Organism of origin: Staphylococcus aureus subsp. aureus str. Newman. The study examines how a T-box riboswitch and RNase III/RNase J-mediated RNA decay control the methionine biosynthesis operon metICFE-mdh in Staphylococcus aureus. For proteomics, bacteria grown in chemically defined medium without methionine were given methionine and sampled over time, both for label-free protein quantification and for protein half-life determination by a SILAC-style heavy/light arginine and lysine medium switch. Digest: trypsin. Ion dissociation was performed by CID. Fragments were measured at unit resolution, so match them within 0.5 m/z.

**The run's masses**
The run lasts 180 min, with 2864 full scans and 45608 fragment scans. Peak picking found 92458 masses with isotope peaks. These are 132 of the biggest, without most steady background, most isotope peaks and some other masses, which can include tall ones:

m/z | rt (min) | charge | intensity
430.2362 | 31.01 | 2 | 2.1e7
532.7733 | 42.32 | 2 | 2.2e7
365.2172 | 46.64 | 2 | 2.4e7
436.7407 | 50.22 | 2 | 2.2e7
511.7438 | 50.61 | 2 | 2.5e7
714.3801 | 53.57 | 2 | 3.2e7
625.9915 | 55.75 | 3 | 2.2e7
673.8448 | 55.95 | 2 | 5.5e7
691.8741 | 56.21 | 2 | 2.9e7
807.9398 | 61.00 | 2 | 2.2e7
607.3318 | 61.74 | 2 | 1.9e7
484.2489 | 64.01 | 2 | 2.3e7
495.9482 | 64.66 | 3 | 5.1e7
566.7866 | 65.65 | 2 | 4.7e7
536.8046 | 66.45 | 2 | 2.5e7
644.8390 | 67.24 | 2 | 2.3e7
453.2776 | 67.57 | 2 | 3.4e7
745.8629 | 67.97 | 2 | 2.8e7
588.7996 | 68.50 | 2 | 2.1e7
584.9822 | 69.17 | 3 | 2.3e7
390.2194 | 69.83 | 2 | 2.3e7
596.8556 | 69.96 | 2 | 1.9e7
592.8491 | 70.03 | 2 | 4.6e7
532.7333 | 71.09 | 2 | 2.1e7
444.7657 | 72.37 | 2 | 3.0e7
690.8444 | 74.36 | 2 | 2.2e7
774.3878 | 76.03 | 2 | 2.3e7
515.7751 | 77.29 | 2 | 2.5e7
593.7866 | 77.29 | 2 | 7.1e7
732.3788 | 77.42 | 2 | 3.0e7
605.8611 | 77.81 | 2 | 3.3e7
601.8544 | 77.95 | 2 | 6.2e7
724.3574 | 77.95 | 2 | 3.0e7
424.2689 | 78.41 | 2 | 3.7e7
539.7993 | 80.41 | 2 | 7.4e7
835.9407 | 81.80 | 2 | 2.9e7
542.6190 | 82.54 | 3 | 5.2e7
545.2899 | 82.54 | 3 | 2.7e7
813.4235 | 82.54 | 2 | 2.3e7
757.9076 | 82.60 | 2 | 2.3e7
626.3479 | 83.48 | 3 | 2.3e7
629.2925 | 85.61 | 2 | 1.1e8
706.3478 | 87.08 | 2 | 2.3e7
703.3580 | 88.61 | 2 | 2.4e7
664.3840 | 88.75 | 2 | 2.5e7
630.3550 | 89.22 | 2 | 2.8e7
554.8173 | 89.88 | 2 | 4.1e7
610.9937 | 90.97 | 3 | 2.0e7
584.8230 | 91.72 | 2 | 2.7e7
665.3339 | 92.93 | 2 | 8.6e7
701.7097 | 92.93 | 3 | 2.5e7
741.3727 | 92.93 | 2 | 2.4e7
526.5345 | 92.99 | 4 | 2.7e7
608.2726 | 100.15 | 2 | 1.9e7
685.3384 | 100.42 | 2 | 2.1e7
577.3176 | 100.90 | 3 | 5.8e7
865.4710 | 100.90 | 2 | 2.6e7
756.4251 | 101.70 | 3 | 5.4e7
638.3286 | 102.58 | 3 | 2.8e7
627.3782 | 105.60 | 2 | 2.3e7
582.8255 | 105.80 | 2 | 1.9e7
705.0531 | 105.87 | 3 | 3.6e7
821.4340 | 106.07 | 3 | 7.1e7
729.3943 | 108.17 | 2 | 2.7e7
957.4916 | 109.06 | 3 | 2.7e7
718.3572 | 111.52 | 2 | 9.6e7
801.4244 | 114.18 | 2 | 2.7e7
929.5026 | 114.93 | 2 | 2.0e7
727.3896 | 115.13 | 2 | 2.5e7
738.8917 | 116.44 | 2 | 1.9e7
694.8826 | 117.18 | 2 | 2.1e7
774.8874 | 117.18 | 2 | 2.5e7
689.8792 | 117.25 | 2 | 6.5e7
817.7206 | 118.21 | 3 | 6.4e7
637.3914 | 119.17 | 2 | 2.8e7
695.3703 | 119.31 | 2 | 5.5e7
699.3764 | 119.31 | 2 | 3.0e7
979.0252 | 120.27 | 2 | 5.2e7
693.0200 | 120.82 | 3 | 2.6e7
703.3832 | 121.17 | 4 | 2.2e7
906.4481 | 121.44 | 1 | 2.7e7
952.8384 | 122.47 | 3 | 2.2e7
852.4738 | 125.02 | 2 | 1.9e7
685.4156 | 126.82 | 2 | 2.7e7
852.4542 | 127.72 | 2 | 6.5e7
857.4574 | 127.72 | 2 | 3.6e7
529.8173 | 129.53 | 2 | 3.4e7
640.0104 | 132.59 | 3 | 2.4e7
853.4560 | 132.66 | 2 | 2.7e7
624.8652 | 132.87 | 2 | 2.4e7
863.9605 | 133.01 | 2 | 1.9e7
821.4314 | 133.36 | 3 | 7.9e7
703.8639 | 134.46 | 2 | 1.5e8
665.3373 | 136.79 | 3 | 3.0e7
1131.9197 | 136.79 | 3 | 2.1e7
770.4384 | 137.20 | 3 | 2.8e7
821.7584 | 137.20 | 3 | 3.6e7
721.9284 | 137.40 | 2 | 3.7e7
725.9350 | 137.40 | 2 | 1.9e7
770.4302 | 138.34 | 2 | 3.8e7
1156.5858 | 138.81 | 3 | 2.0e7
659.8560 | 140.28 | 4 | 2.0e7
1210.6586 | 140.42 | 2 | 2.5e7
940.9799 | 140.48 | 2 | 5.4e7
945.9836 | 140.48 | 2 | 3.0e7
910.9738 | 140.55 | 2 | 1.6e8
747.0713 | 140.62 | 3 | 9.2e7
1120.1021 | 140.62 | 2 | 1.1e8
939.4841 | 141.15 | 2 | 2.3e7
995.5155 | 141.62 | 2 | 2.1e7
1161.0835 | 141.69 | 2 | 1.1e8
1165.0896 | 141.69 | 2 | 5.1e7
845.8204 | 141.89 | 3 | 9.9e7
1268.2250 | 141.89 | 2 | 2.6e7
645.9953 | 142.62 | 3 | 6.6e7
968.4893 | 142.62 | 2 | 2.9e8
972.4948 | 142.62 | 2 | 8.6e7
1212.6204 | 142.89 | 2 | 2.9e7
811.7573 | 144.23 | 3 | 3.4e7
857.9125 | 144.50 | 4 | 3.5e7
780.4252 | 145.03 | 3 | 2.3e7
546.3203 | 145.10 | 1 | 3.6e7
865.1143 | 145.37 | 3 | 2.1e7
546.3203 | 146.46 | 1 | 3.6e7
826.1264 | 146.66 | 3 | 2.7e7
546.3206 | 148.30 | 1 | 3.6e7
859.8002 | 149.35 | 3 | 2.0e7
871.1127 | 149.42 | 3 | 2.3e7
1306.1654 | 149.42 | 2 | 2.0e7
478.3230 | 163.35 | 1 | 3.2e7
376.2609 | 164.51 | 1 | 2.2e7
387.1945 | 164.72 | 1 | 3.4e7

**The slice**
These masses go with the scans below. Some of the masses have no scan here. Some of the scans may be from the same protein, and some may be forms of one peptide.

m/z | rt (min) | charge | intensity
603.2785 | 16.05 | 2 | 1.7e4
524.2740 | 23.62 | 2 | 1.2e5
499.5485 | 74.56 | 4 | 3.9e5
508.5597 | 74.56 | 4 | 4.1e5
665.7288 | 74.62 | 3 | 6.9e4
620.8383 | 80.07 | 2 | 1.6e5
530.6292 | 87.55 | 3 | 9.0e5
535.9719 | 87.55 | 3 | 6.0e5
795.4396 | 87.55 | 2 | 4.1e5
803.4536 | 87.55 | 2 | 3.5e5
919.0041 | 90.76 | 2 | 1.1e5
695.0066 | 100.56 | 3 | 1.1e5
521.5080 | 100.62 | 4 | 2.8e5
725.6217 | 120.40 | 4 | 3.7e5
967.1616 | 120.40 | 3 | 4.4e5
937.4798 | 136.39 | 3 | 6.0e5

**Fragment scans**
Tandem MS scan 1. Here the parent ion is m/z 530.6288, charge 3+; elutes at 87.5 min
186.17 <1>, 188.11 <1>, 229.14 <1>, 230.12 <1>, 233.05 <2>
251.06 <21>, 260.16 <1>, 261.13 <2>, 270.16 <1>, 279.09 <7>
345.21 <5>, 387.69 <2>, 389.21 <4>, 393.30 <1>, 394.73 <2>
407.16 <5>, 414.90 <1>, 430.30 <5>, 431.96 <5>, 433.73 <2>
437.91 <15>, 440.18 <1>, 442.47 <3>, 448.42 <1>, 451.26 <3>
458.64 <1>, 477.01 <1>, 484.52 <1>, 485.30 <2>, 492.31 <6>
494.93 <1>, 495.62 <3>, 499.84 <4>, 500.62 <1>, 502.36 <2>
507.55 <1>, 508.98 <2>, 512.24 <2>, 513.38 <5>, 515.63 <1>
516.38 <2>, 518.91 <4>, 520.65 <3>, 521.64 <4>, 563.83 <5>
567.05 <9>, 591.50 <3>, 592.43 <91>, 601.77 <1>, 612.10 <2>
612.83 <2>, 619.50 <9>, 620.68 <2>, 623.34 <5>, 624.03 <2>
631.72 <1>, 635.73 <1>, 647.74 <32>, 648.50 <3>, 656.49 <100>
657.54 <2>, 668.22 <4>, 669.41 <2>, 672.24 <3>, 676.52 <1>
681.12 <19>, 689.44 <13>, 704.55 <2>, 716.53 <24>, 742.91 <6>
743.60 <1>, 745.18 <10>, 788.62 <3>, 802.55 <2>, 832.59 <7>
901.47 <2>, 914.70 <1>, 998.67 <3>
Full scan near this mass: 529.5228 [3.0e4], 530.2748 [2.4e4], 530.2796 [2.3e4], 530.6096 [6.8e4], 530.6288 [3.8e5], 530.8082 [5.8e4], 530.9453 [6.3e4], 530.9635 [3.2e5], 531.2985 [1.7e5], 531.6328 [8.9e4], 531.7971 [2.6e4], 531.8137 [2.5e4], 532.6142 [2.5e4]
Assigned peaks:
ion	m/z
y4	430.30
y6	689.44
y7	788.62
y7++	394.73
y9	998.67
y9++	499.84
y10++	563.83
y11++	592.43
y12++	656.49
y12+++	437.91
b2	279.09
b3	407.16
b7	802.55
b3-H2O	389.21
a2	251.06
Proposed peptide: DYQGKPLVC[+57.0215]VGILK
Est. probability: 0.99

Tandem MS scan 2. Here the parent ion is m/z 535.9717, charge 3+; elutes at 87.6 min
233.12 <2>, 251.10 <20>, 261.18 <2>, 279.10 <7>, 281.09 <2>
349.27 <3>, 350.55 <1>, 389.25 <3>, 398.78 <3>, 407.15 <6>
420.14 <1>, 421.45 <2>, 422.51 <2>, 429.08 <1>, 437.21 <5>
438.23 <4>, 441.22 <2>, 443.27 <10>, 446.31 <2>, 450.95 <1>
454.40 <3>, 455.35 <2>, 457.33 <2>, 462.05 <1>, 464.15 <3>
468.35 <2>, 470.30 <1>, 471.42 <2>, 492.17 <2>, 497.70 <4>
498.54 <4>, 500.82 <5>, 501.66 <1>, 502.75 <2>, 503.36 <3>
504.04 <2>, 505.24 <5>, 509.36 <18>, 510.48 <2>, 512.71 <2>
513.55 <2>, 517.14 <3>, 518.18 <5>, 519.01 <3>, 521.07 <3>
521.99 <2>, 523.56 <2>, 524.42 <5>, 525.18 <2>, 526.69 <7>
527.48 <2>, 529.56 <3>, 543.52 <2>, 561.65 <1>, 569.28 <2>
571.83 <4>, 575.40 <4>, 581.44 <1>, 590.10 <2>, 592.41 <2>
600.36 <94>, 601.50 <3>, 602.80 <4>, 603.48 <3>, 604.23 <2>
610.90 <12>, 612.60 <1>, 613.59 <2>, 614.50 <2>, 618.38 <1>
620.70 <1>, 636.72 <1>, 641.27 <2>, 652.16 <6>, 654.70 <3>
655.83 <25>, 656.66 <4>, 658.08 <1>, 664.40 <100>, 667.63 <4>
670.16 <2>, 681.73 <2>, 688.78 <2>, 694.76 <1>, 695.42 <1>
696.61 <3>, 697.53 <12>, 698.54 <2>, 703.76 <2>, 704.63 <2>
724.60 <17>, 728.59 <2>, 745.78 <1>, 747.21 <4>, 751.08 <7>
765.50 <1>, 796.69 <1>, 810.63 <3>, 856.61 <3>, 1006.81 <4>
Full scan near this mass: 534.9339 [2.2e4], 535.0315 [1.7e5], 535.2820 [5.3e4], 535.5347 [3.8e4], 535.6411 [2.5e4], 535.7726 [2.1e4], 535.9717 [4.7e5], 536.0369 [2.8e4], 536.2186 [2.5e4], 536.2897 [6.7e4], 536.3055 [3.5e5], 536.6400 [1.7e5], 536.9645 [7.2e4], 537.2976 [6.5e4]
Compared with scan 1, this peptide measures about 16.03 Da heavier. Recurring here: scan 1's b2 and b3. Shifted by that mass, divided by the ion's charge: that scan's y12++ to 664.40, y12+++ to 443.27.
Assigned peaks:
ion	m/z
y6	697.53
y7++	398.78
y9++	504.04
y12++	664.40
y12+++	443.27
b2	279.10
b3	407.15
b4	464.15
a2	251.10
b5 or y11++	600.36
y12-NH3++ or y12-H2O++	655.83
y6 M+1	698.54
Proposed peptide: DYQGK[+8.0142]PLVC[+57.0215]VGILK[+8.0142]
Est. probability: 0.99

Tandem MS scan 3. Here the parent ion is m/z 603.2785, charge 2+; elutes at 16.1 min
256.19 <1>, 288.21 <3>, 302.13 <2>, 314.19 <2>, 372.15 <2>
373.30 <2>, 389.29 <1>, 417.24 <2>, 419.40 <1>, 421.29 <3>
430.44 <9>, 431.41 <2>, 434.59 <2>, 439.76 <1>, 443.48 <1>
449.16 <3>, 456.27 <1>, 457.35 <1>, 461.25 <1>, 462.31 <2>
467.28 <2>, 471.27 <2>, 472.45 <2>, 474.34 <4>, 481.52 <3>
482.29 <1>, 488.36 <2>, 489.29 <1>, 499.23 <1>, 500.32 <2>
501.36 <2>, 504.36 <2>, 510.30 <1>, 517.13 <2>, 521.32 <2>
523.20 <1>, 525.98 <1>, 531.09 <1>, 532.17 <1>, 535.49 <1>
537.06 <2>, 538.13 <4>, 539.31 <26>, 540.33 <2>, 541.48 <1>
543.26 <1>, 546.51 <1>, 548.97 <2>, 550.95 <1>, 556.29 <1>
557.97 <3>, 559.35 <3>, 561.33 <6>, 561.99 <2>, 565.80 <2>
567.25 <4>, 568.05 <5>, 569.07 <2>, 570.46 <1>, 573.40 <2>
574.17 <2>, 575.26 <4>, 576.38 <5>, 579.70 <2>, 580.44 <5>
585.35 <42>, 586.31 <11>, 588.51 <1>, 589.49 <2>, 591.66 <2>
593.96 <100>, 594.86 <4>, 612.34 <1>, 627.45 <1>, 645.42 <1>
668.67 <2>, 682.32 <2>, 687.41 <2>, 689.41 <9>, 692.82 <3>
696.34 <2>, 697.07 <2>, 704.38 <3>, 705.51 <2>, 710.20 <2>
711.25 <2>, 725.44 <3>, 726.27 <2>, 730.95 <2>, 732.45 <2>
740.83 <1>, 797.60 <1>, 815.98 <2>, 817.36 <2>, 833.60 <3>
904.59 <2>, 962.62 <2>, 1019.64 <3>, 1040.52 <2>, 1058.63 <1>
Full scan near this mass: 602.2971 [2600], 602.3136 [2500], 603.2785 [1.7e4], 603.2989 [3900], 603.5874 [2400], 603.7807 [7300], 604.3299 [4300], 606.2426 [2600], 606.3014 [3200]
Assigned peaks:
ion	m/z
y4	474.34
y5	561.33
y7	689.41
y8	817.36
y10	1019.64
b5	517.13
a8	704.38
p-H2O++	593.96
Proposed peptide: SVDSQGASGQNR
Est. probability: 0.99

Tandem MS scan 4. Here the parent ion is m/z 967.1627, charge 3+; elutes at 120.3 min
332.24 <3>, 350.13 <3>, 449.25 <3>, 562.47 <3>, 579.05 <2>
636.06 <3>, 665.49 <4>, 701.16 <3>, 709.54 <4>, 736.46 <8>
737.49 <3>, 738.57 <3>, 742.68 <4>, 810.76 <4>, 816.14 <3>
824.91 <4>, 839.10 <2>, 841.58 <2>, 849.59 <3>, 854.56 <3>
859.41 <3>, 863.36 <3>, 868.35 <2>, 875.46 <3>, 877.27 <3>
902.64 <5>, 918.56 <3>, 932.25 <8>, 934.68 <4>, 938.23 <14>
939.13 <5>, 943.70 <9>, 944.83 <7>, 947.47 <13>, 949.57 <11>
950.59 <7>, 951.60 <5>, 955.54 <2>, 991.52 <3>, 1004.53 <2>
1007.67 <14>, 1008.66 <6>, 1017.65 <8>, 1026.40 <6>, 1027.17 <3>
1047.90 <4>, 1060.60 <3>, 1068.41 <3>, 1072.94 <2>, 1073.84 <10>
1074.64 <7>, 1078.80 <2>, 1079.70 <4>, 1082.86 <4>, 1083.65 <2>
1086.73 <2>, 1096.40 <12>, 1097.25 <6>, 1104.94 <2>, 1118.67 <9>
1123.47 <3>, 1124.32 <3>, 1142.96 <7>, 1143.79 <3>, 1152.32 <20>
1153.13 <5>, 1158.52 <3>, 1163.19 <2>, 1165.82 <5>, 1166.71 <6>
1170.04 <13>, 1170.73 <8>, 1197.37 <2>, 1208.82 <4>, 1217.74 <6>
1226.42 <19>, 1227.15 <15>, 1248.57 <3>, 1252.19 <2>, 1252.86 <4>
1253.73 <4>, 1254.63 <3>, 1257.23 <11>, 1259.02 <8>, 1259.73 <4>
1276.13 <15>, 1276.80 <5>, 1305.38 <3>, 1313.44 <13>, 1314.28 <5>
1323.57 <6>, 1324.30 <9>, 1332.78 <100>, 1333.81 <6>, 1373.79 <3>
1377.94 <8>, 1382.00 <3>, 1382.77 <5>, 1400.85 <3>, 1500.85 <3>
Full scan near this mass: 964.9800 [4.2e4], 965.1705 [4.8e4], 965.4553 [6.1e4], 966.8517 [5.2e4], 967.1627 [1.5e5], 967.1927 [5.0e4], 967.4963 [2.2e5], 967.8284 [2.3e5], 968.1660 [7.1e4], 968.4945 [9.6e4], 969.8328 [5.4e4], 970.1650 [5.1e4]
Assigned peaks:
ion	m/z
y5	665.49
y6	736.46
y7	849.59
y9	1007.67
y10	1078.80
y11	1165.82
y20++	1096.40
y21++	1170.04
y22++	1226.42
y23++	1276.13
b4	449.25
b5	562.47
b6	709.54
b8	943.70
b24++	1313.44
b17-H2O++	938.23
b20-H2O++	1073.84
y6 M+1	737.49
y9 M+1	1008.66
Proposed peptide: HVLVIFPHPDDETFSSAGTLANYIQK
Est. probability: 0.99

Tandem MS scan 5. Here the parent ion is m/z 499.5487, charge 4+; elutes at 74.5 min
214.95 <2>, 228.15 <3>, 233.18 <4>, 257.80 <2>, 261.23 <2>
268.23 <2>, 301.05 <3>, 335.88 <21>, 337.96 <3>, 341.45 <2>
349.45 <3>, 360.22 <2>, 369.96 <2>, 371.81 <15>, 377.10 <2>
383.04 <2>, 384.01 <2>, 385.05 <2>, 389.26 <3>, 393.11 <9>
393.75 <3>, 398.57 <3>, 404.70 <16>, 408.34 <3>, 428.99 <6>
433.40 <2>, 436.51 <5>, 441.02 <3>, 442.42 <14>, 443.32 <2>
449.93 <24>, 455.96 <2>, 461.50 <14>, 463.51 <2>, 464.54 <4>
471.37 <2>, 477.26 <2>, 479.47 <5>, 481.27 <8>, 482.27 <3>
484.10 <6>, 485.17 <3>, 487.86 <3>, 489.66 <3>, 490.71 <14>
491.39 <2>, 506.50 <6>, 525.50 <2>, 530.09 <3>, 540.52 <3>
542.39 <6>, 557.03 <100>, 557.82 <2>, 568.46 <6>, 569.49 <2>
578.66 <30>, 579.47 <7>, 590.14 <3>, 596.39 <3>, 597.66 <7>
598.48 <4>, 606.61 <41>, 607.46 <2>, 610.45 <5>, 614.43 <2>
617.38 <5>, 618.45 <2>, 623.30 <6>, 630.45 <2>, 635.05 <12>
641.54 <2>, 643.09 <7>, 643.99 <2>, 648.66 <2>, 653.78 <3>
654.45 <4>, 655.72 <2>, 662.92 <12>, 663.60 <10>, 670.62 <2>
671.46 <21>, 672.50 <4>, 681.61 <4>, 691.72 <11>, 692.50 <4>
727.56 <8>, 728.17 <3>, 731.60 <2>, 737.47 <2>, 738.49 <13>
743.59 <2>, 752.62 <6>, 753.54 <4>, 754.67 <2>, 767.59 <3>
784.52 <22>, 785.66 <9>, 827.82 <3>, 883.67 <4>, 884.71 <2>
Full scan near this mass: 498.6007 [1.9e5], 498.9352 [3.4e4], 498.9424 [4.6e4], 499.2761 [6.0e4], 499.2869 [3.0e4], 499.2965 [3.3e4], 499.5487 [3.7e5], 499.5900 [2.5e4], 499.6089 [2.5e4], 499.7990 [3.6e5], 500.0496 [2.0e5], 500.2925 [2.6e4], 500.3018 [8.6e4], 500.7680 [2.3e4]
Assigned peaks:
ion	m/z
y5++	335.88
y7++	449.93
y9++	557.03
y9+++	371.81
y10++	606.61
y10+++	404.70
y11++	662.92
b2	228.15
b6	671.46
b7	784.52
b8	883.67
b7++ or y6++	393.11
b8++ or y11+++	442.42
b6 M+1	672.50
Proposed peptide: KVNSLEIVTLLDKPNRR
Est. probability: 0.99

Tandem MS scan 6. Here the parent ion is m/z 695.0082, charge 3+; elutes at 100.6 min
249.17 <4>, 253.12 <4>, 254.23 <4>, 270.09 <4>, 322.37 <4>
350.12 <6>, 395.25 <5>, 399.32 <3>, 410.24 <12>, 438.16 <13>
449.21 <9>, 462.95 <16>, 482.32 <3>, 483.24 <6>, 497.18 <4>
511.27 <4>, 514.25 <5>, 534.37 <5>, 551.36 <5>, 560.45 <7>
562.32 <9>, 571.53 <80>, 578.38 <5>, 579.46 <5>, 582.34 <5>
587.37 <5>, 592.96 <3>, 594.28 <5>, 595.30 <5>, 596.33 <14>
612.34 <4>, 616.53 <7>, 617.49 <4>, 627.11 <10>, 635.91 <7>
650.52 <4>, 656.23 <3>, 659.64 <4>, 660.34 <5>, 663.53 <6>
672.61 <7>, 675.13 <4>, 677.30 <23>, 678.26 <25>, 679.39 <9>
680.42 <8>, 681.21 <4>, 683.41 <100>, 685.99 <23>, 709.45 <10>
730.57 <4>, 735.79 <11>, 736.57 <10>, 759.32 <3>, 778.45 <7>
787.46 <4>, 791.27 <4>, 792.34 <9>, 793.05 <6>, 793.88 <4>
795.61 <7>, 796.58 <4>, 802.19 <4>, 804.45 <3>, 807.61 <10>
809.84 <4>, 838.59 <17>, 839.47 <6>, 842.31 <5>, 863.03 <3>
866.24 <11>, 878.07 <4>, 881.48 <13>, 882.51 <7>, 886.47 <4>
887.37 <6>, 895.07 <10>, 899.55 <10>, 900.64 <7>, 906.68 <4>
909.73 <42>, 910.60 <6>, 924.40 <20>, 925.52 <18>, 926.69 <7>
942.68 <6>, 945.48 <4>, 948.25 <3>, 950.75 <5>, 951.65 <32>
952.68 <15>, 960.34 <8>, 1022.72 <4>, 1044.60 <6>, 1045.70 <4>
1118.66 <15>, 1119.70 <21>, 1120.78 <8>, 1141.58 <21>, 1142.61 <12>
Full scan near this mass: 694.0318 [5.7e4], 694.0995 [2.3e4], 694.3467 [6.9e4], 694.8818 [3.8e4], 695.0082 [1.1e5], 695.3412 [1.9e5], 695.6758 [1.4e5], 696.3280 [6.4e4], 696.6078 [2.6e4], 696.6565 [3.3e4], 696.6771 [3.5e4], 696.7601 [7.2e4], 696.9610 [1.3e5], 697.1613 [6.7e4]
Assigned peaks:
ion	m/z
y4	594.28
y6	881.48
y7	1044.60
y8	1141.58
y8++	571.53
y11++	735.79
y12++	792.34
y13++	866.24
y14++	909.73
y5-H2O	677.30
y5-NH3	678.26
y8-H2O++	562.32
b5-NH3	596.33
b8-H2O	924.40
b8-H2O++	462.95
y5-NH3 M+1	679.39
y6 M+1	882.51
y7 M+1	1045.70
y8 M+1	1142.61
Proposed peptide: QHSFLTVEPYWTYHFK
Est. probability: 0.99

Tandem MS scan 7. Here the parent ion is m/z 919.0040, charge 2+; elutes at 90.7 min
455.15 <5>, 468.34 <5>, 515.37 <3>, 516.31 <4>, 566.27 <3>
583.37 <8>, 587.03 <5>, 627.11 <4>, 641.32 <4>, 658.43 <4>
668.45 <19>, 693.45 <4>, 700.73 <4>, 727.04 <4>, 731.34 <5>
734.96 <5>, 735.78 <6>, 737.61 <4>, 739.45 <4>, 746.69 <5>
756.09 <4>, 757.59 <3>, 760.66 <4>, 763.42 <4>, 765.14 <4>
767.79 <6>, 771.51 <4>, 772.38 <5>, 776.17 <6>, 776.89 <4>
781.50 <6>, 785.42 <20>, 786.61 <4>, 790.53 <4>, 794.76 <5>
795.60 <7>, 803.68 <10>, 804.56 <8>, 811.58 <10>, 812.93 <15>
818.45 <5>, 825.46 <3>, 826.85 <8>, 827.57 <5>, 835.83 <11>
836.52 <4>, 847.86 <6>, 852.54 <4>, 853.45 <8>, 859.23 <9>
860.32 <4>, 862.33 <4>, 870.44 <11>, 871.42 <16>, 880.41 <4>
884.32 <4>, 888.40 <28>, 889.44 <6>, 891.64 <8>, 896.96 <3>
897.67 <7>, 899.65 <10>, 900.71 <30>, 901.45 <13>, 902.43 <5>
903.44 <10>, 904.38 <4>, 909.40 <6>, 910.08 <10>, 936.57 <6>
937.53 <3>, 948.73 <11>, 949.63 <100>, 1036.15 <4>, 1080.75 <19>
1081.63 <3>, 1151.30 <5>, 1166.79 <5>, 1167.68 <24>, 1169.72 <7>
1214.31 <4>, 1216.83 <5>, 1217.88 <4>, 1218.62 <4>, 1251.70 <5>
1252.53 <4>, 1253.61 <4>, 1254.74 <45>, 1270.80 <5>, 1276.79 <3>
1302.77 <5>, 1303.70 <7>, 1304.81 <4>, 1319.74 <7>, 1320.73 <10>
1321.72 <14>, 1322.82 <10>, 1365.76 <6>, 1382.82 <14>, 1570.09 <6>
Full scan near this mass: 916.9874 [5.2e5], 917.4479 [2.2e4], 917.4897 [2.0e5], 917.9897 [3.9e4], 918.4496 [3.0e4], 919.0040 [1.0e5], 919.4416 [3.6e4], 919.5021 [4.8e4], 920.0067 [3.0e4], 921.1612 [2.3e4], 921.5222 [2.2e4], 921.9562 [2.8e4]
Assigned peaks:
ion	m/z
y4	468.34
y6	668.45
y7	781.50
y8	852.54
y9	949.63
y10	1080.75
y11	1167.68
y12	1254.74
y13	1382.82
y15++	812.93
b5	583.37
b8	888.40
b11	1169.72
b12	1270.80
y13-NH3	1365.76
y16-H2O++	853.45
b5-NH3	566.27
b7-H2O	739.45
b8-H2O	870.44
b8-NH3	871.42
b12-NH3	1253.61
p-H2O++	910.08
b8 M+1	889.44
y10 M+1	1081.63
Proposed peptide: IVNQQSSMPAITVALEK[+8.0142]
Est. probability: 0.99

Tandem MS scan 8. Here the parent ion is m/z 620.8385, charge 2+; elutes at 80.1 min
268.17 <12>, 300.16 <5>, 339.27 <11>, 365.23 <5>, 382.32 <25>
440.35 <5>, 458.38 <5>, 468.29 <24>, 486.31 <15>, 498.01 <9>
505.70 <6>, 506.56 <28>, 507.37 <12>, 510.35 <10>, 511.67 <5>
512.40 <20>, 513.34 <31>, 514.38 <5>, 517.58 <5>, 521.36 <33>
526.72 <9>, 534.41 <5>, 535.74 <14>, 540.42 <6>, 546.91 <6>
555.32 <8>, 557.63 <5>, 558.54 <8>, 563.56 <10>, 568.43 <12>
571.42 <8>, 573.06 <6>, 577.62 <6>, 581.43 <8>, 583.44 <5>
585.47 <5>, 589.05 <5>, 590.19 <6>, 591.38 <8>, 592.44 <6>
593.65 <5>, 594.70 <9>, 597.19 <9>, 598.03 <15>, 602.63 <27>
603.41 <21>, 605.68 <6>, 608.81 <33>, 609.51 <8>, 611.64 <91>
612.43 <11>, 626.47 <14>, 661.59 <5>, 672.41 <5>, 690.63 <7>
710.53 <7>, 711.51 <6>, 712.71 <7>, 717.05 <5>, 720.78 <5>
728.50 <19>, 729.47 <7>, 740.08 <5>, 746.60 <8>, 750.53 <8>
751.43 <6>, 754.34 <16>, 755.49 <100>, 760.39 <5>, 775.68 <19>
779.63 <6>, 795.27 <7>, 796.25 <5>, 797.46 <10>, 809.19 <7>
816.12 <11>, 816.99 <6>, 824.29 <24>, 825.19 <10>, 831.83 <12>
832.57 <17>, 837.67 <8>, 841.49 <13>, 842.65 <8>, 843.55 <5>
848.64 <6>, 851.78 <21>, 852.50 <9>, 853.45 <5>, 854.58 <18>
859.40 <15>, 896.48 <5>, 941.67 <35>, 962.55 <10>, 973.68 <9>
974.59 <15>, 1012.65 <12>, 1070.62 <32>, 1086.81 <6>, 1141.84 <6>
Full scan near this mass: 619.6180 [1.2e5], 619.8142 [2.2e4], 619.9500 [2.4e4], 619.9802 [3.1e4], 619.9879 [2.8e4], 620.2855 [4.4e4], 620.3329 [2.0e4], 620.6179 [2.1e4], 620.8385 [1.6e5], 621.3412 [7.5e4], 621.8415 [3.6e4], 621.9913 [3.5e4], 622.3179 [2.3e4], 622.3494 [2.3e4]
Assigned peaks:
ion	m/z
y2	268.17
y3	382.32
y4	513.34
y5	626.47
y6	755.49
y7	854.58
y8	941.67
y9	1070.62
b3	300.16
b5	486.31
b7	728.50
b8	859.40
b5-H2O	468.29
b7-H2O	710.53
b8-H2O	841.49
p-H2O++	611.64
y4 M+1	514.38
b7 M+1	729.47
b8-H2O M+1	842.65
Proposed peptide: VAESVELMNLK[+8.0142]
Est. probability: 0.99

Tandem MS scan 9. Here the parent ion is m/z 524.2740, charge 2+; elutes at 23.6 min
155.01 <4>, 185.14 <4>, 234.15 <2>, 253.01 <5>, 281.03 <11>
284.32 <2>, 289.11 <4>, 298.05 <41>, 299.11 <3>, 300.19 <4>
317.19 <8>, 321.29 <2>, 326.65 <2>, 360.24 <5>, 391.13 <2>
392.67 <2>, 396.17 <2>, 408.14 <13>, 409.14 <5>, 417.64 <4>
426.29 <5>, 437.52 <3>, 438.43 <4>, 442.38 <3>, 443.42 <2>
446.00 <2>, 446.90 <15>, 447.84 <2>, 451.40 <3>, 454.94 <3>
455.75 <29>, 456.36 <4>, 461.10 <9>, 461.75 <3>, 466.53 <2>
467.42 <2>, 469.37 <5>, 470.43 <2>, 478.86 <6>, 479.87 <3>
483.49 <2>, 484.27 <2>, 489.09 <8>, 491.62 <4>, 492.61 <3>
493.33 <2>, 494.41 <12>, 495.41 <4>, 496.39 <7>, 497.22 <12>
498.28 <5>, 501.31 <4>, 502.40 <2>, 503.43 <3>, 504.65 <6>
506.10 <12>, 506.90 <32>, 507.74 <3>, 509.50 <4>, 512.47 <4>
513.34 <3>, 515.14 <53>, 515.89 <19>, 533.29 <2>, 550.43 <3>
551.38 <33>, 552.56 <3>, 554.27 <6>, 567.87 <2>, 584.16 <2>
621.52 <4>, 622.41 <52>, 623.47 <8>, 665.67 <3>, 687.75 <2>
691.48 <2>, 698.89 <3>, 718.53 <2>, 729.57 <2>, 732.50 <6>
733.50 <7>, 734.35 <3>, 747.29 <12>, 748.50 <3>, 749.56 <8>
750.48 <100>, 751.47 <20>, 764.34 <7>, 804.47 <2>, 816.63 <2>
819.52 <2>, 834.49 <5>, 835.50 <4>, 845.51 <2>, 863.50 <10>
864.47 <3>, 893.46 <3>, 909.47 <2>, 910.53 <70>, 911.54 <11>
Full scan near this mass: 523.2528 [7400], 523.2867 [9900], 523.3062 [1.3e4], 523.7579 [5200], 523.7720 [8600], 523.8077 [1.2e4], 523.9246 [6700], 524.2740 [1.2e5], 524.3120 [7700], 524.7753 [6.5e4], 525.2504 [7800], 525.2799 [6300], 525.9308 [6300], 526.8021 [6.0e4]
Assigned peaks:
ion	m/z
y1	185.14
y4	494.41
y5	551.38
y6	622.41
y7	750.48
y8	910.53
y8++	455.75
b2	298.05
b4	497.22
b5	554.27
b7	764.34
b8	863.50
y8-NH3	893.46
b3-H2O	408.14
b7-NH3	747.29
p-H2O++	515.14
y4 M+1	495.41
b4 M+1	498.28
y5 M+1	552.56
y6 M+1	623.47
y7 M+1	751.47
b8 M+1	864.47
y8 M+1	911.54
Proposed peptide: HC[+57.0215]QAGPLVR[+10.0083]
Est. probability: 0.99

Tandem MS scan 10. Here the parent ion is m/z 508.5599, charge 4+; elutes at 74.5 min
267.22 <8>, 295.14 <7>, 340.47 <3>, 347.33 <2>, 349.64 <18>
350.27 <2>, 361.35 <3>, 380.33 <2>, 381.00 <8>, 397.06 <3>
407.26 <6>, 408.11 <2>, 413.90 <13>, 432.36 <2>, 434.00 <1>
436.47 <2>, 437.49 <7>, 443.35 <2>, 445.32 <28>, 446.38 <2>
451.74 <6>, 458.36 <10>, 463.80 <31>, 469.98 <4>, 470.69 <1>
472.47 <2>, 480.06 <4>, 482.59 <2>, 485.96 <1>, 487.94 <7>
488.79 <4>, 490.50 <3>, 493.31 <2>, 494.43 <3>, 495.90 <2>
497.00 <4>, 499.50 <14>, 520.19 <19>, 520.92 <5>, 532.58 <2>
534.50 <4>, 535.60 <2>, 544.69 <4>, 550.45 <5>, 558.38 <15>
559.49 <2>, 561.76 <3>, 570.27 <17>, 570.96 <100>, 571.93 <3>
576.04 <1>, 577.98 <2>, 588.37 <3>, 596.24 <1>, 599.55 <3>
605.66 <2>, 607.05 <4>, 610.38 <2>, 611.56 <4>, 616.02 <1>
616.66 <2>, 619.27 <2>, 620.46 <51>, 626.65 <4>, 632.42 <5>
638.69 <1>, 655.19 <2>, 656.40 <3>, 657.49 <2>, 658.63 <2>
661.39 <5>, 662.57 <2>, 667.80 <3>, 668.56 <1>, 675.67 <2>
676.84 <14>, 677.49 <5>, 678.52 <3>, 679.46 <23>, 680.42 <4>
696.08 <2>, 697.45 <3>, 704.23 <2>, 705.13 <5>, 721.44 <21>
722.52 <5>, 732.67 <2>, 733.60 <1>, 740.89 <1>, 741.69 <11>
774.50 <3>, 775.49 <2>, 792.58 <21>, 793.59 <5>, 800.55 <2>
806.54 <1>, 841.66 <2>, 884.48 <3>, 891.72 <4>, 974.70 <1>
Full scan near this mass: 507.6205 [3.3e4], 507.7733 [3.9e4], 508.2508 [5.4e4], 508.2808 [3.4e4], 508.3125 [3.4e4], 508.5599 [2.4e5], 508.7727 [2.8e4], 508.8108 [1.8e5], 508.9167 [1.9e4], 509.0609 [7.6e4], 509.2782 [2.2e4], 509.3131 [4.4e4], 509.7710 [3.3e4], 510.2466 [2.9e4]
Assigned peaks:
ion	m/z
y7++	463.80
y8++	520.19
y9++	570.96
y9+++	381.00
y10++	620.46
y11++	676.84
y12++	741.69
b3	350.27
b5	550.45
b6	679.46
b7	792.58
b8	891.72
b6 M+1	680.42
b7 M+1	793.59
Proposed peptide: K[+8.0142]VNSLEIVTLLDK[+8.0142]PNR[+10.0083]R[+10.0083]
Est. probability: 0.99

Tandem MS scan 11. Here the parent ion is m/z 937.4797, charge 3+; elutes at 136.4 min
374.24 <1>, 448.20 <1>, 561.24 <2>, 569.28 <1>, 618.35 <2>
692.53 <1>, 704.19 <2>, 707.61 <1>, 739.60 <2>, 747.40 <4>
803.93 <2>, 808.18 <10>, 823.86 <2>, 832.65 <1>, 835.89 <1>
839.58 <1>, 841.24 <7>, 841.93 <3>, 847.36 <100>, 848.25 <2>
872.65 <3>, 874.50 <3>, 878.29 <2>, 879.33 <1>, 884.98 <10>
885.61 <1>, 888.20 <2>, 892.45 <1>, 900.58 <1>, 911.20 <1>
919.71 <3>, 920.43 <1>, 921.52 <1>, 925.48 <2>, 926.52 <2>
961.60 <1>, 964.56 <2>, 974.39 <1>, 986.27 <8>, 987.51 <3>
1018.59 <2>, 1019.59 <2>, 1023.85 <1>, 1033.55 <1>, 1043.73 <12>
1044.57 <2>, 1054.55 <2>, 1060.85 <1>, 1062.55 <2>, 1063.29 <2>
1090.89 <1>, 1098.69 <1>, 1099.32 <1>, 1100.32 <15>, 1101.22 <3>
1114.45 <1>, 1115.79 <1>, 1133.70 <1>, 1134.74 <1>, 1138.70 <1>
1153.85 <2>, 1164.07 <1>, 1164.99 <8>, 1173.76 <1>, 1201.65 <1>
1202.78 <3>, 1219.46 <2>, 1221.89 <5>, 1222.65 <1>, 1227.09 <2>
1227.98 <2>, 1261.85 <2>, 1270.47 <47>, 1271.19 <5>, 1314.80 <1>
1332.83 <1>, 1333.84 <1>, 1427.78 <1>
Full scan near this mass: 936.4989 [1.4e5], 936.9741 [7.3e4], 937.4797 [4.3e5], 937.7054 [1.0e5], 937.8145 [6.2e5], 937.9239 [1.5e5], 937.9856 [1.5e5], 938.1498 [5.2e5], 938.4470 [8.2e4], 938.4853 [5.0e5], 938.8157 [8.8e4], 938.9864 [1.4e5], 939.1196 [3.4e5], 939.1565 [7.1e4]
Assigned peaks:
ion	m/z
y6	747.40
y9	1062.55
y14++	808.18
y15++	872.65
y17++	986.27
y18++	1043.73
y19++	1100.32
y21++	1221.89
y22++	1270.47
y22+++	847.36
y23+++	884.98
b22++	1219.46
a9	925.48
Proposed peptide: TGLPNELDLNEPERVAESVELMNLK
Est. probability: 0.99

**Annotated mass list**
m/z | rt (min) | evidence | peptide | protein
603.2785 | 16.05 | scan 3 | SVDSQGASGQNR | moeA
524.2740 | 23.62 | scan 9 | HC[+57.0215]QAGPLVR[+10.0083] | lipA
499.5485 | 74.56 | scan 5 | KVNSLEIVTLLDKPNRR | hpt
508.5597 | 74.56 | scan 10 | K[+8.0142]VNSLEIVTLLDK[+8.0142]PNR[+10.0083]R[+10.0083] | hpt
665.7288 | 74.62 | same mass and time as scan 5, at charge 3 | KVNSLEIVTLLDKPNRR | hpt
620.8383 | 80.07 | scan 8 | VAESVELMNLK[+8.0142] | lipA
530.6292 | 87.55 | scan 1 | DYQGKPLVC[+57.0215]VGILK | hpt
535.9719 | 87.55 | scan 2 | DYQGK[+8.0142]PLVC[+57.0215]VGILK[+8.0142] | hpt
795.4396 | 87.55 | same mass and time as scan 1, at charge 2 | DYQGKPLVC[+57.0215]VGILK | hpt
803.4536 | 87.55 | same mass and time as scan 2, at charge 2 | DYQGK[+8.0142]PLVC[+57.0215]VGILK[+8.0142] | hpt
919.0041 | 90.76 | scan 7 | IVNQQSSMPAITVALEK[+8.0142] | moeA
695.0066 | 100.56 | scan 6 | QHSFLTVEPYWTYHFK | Uncharacterized protein (A0A0H3KEM8)
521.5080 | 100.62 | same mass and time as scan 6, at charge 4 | QHSFLTVEPYWTYHFK | Uncharacterized protein (A0A0H3KEM8)
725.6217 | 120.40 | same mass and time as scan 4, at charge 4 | HVLVIFPHPDDETFSSAGTLANYIQK | Uncharacterized protein (A0A0H3KEM8)
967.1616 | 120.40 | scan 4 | HVLVIFPHPDDETFSSAGTLANYIQK | Uncharacterized protein (A0A0H3KEM8)
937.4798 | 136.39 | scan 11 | TGLPNELDLNEPERVAESVELMNLK | lipA

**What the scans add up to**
- Scans 1, 2, 5 and 10: 2 peptides of Hypoxanthine-guanine phosphoribosyltransferase (hpt, P65827). These scans cover residues 29-42 and 118-134 of its 179 residues.
- Scans 3 and 7: 2 peptides of Molybdopterin molybdenumtransferase (moeA, P65407). These scans cover residues 18-34 and 65-76 of its 419 residues.
- Scans 4 and 6: 2 peptides of Uncharacterized protein (NWMN_0530, A0A0H3KEM8). These scans cover residues 6-31 and 205-220 of its 221 residues.
- Scans 8, 9 and 11: 3 peptides of Lipoyl synthase (lipA, A6QFD6). These scans cover residues 79-103 and 271-279 of its 305 residues.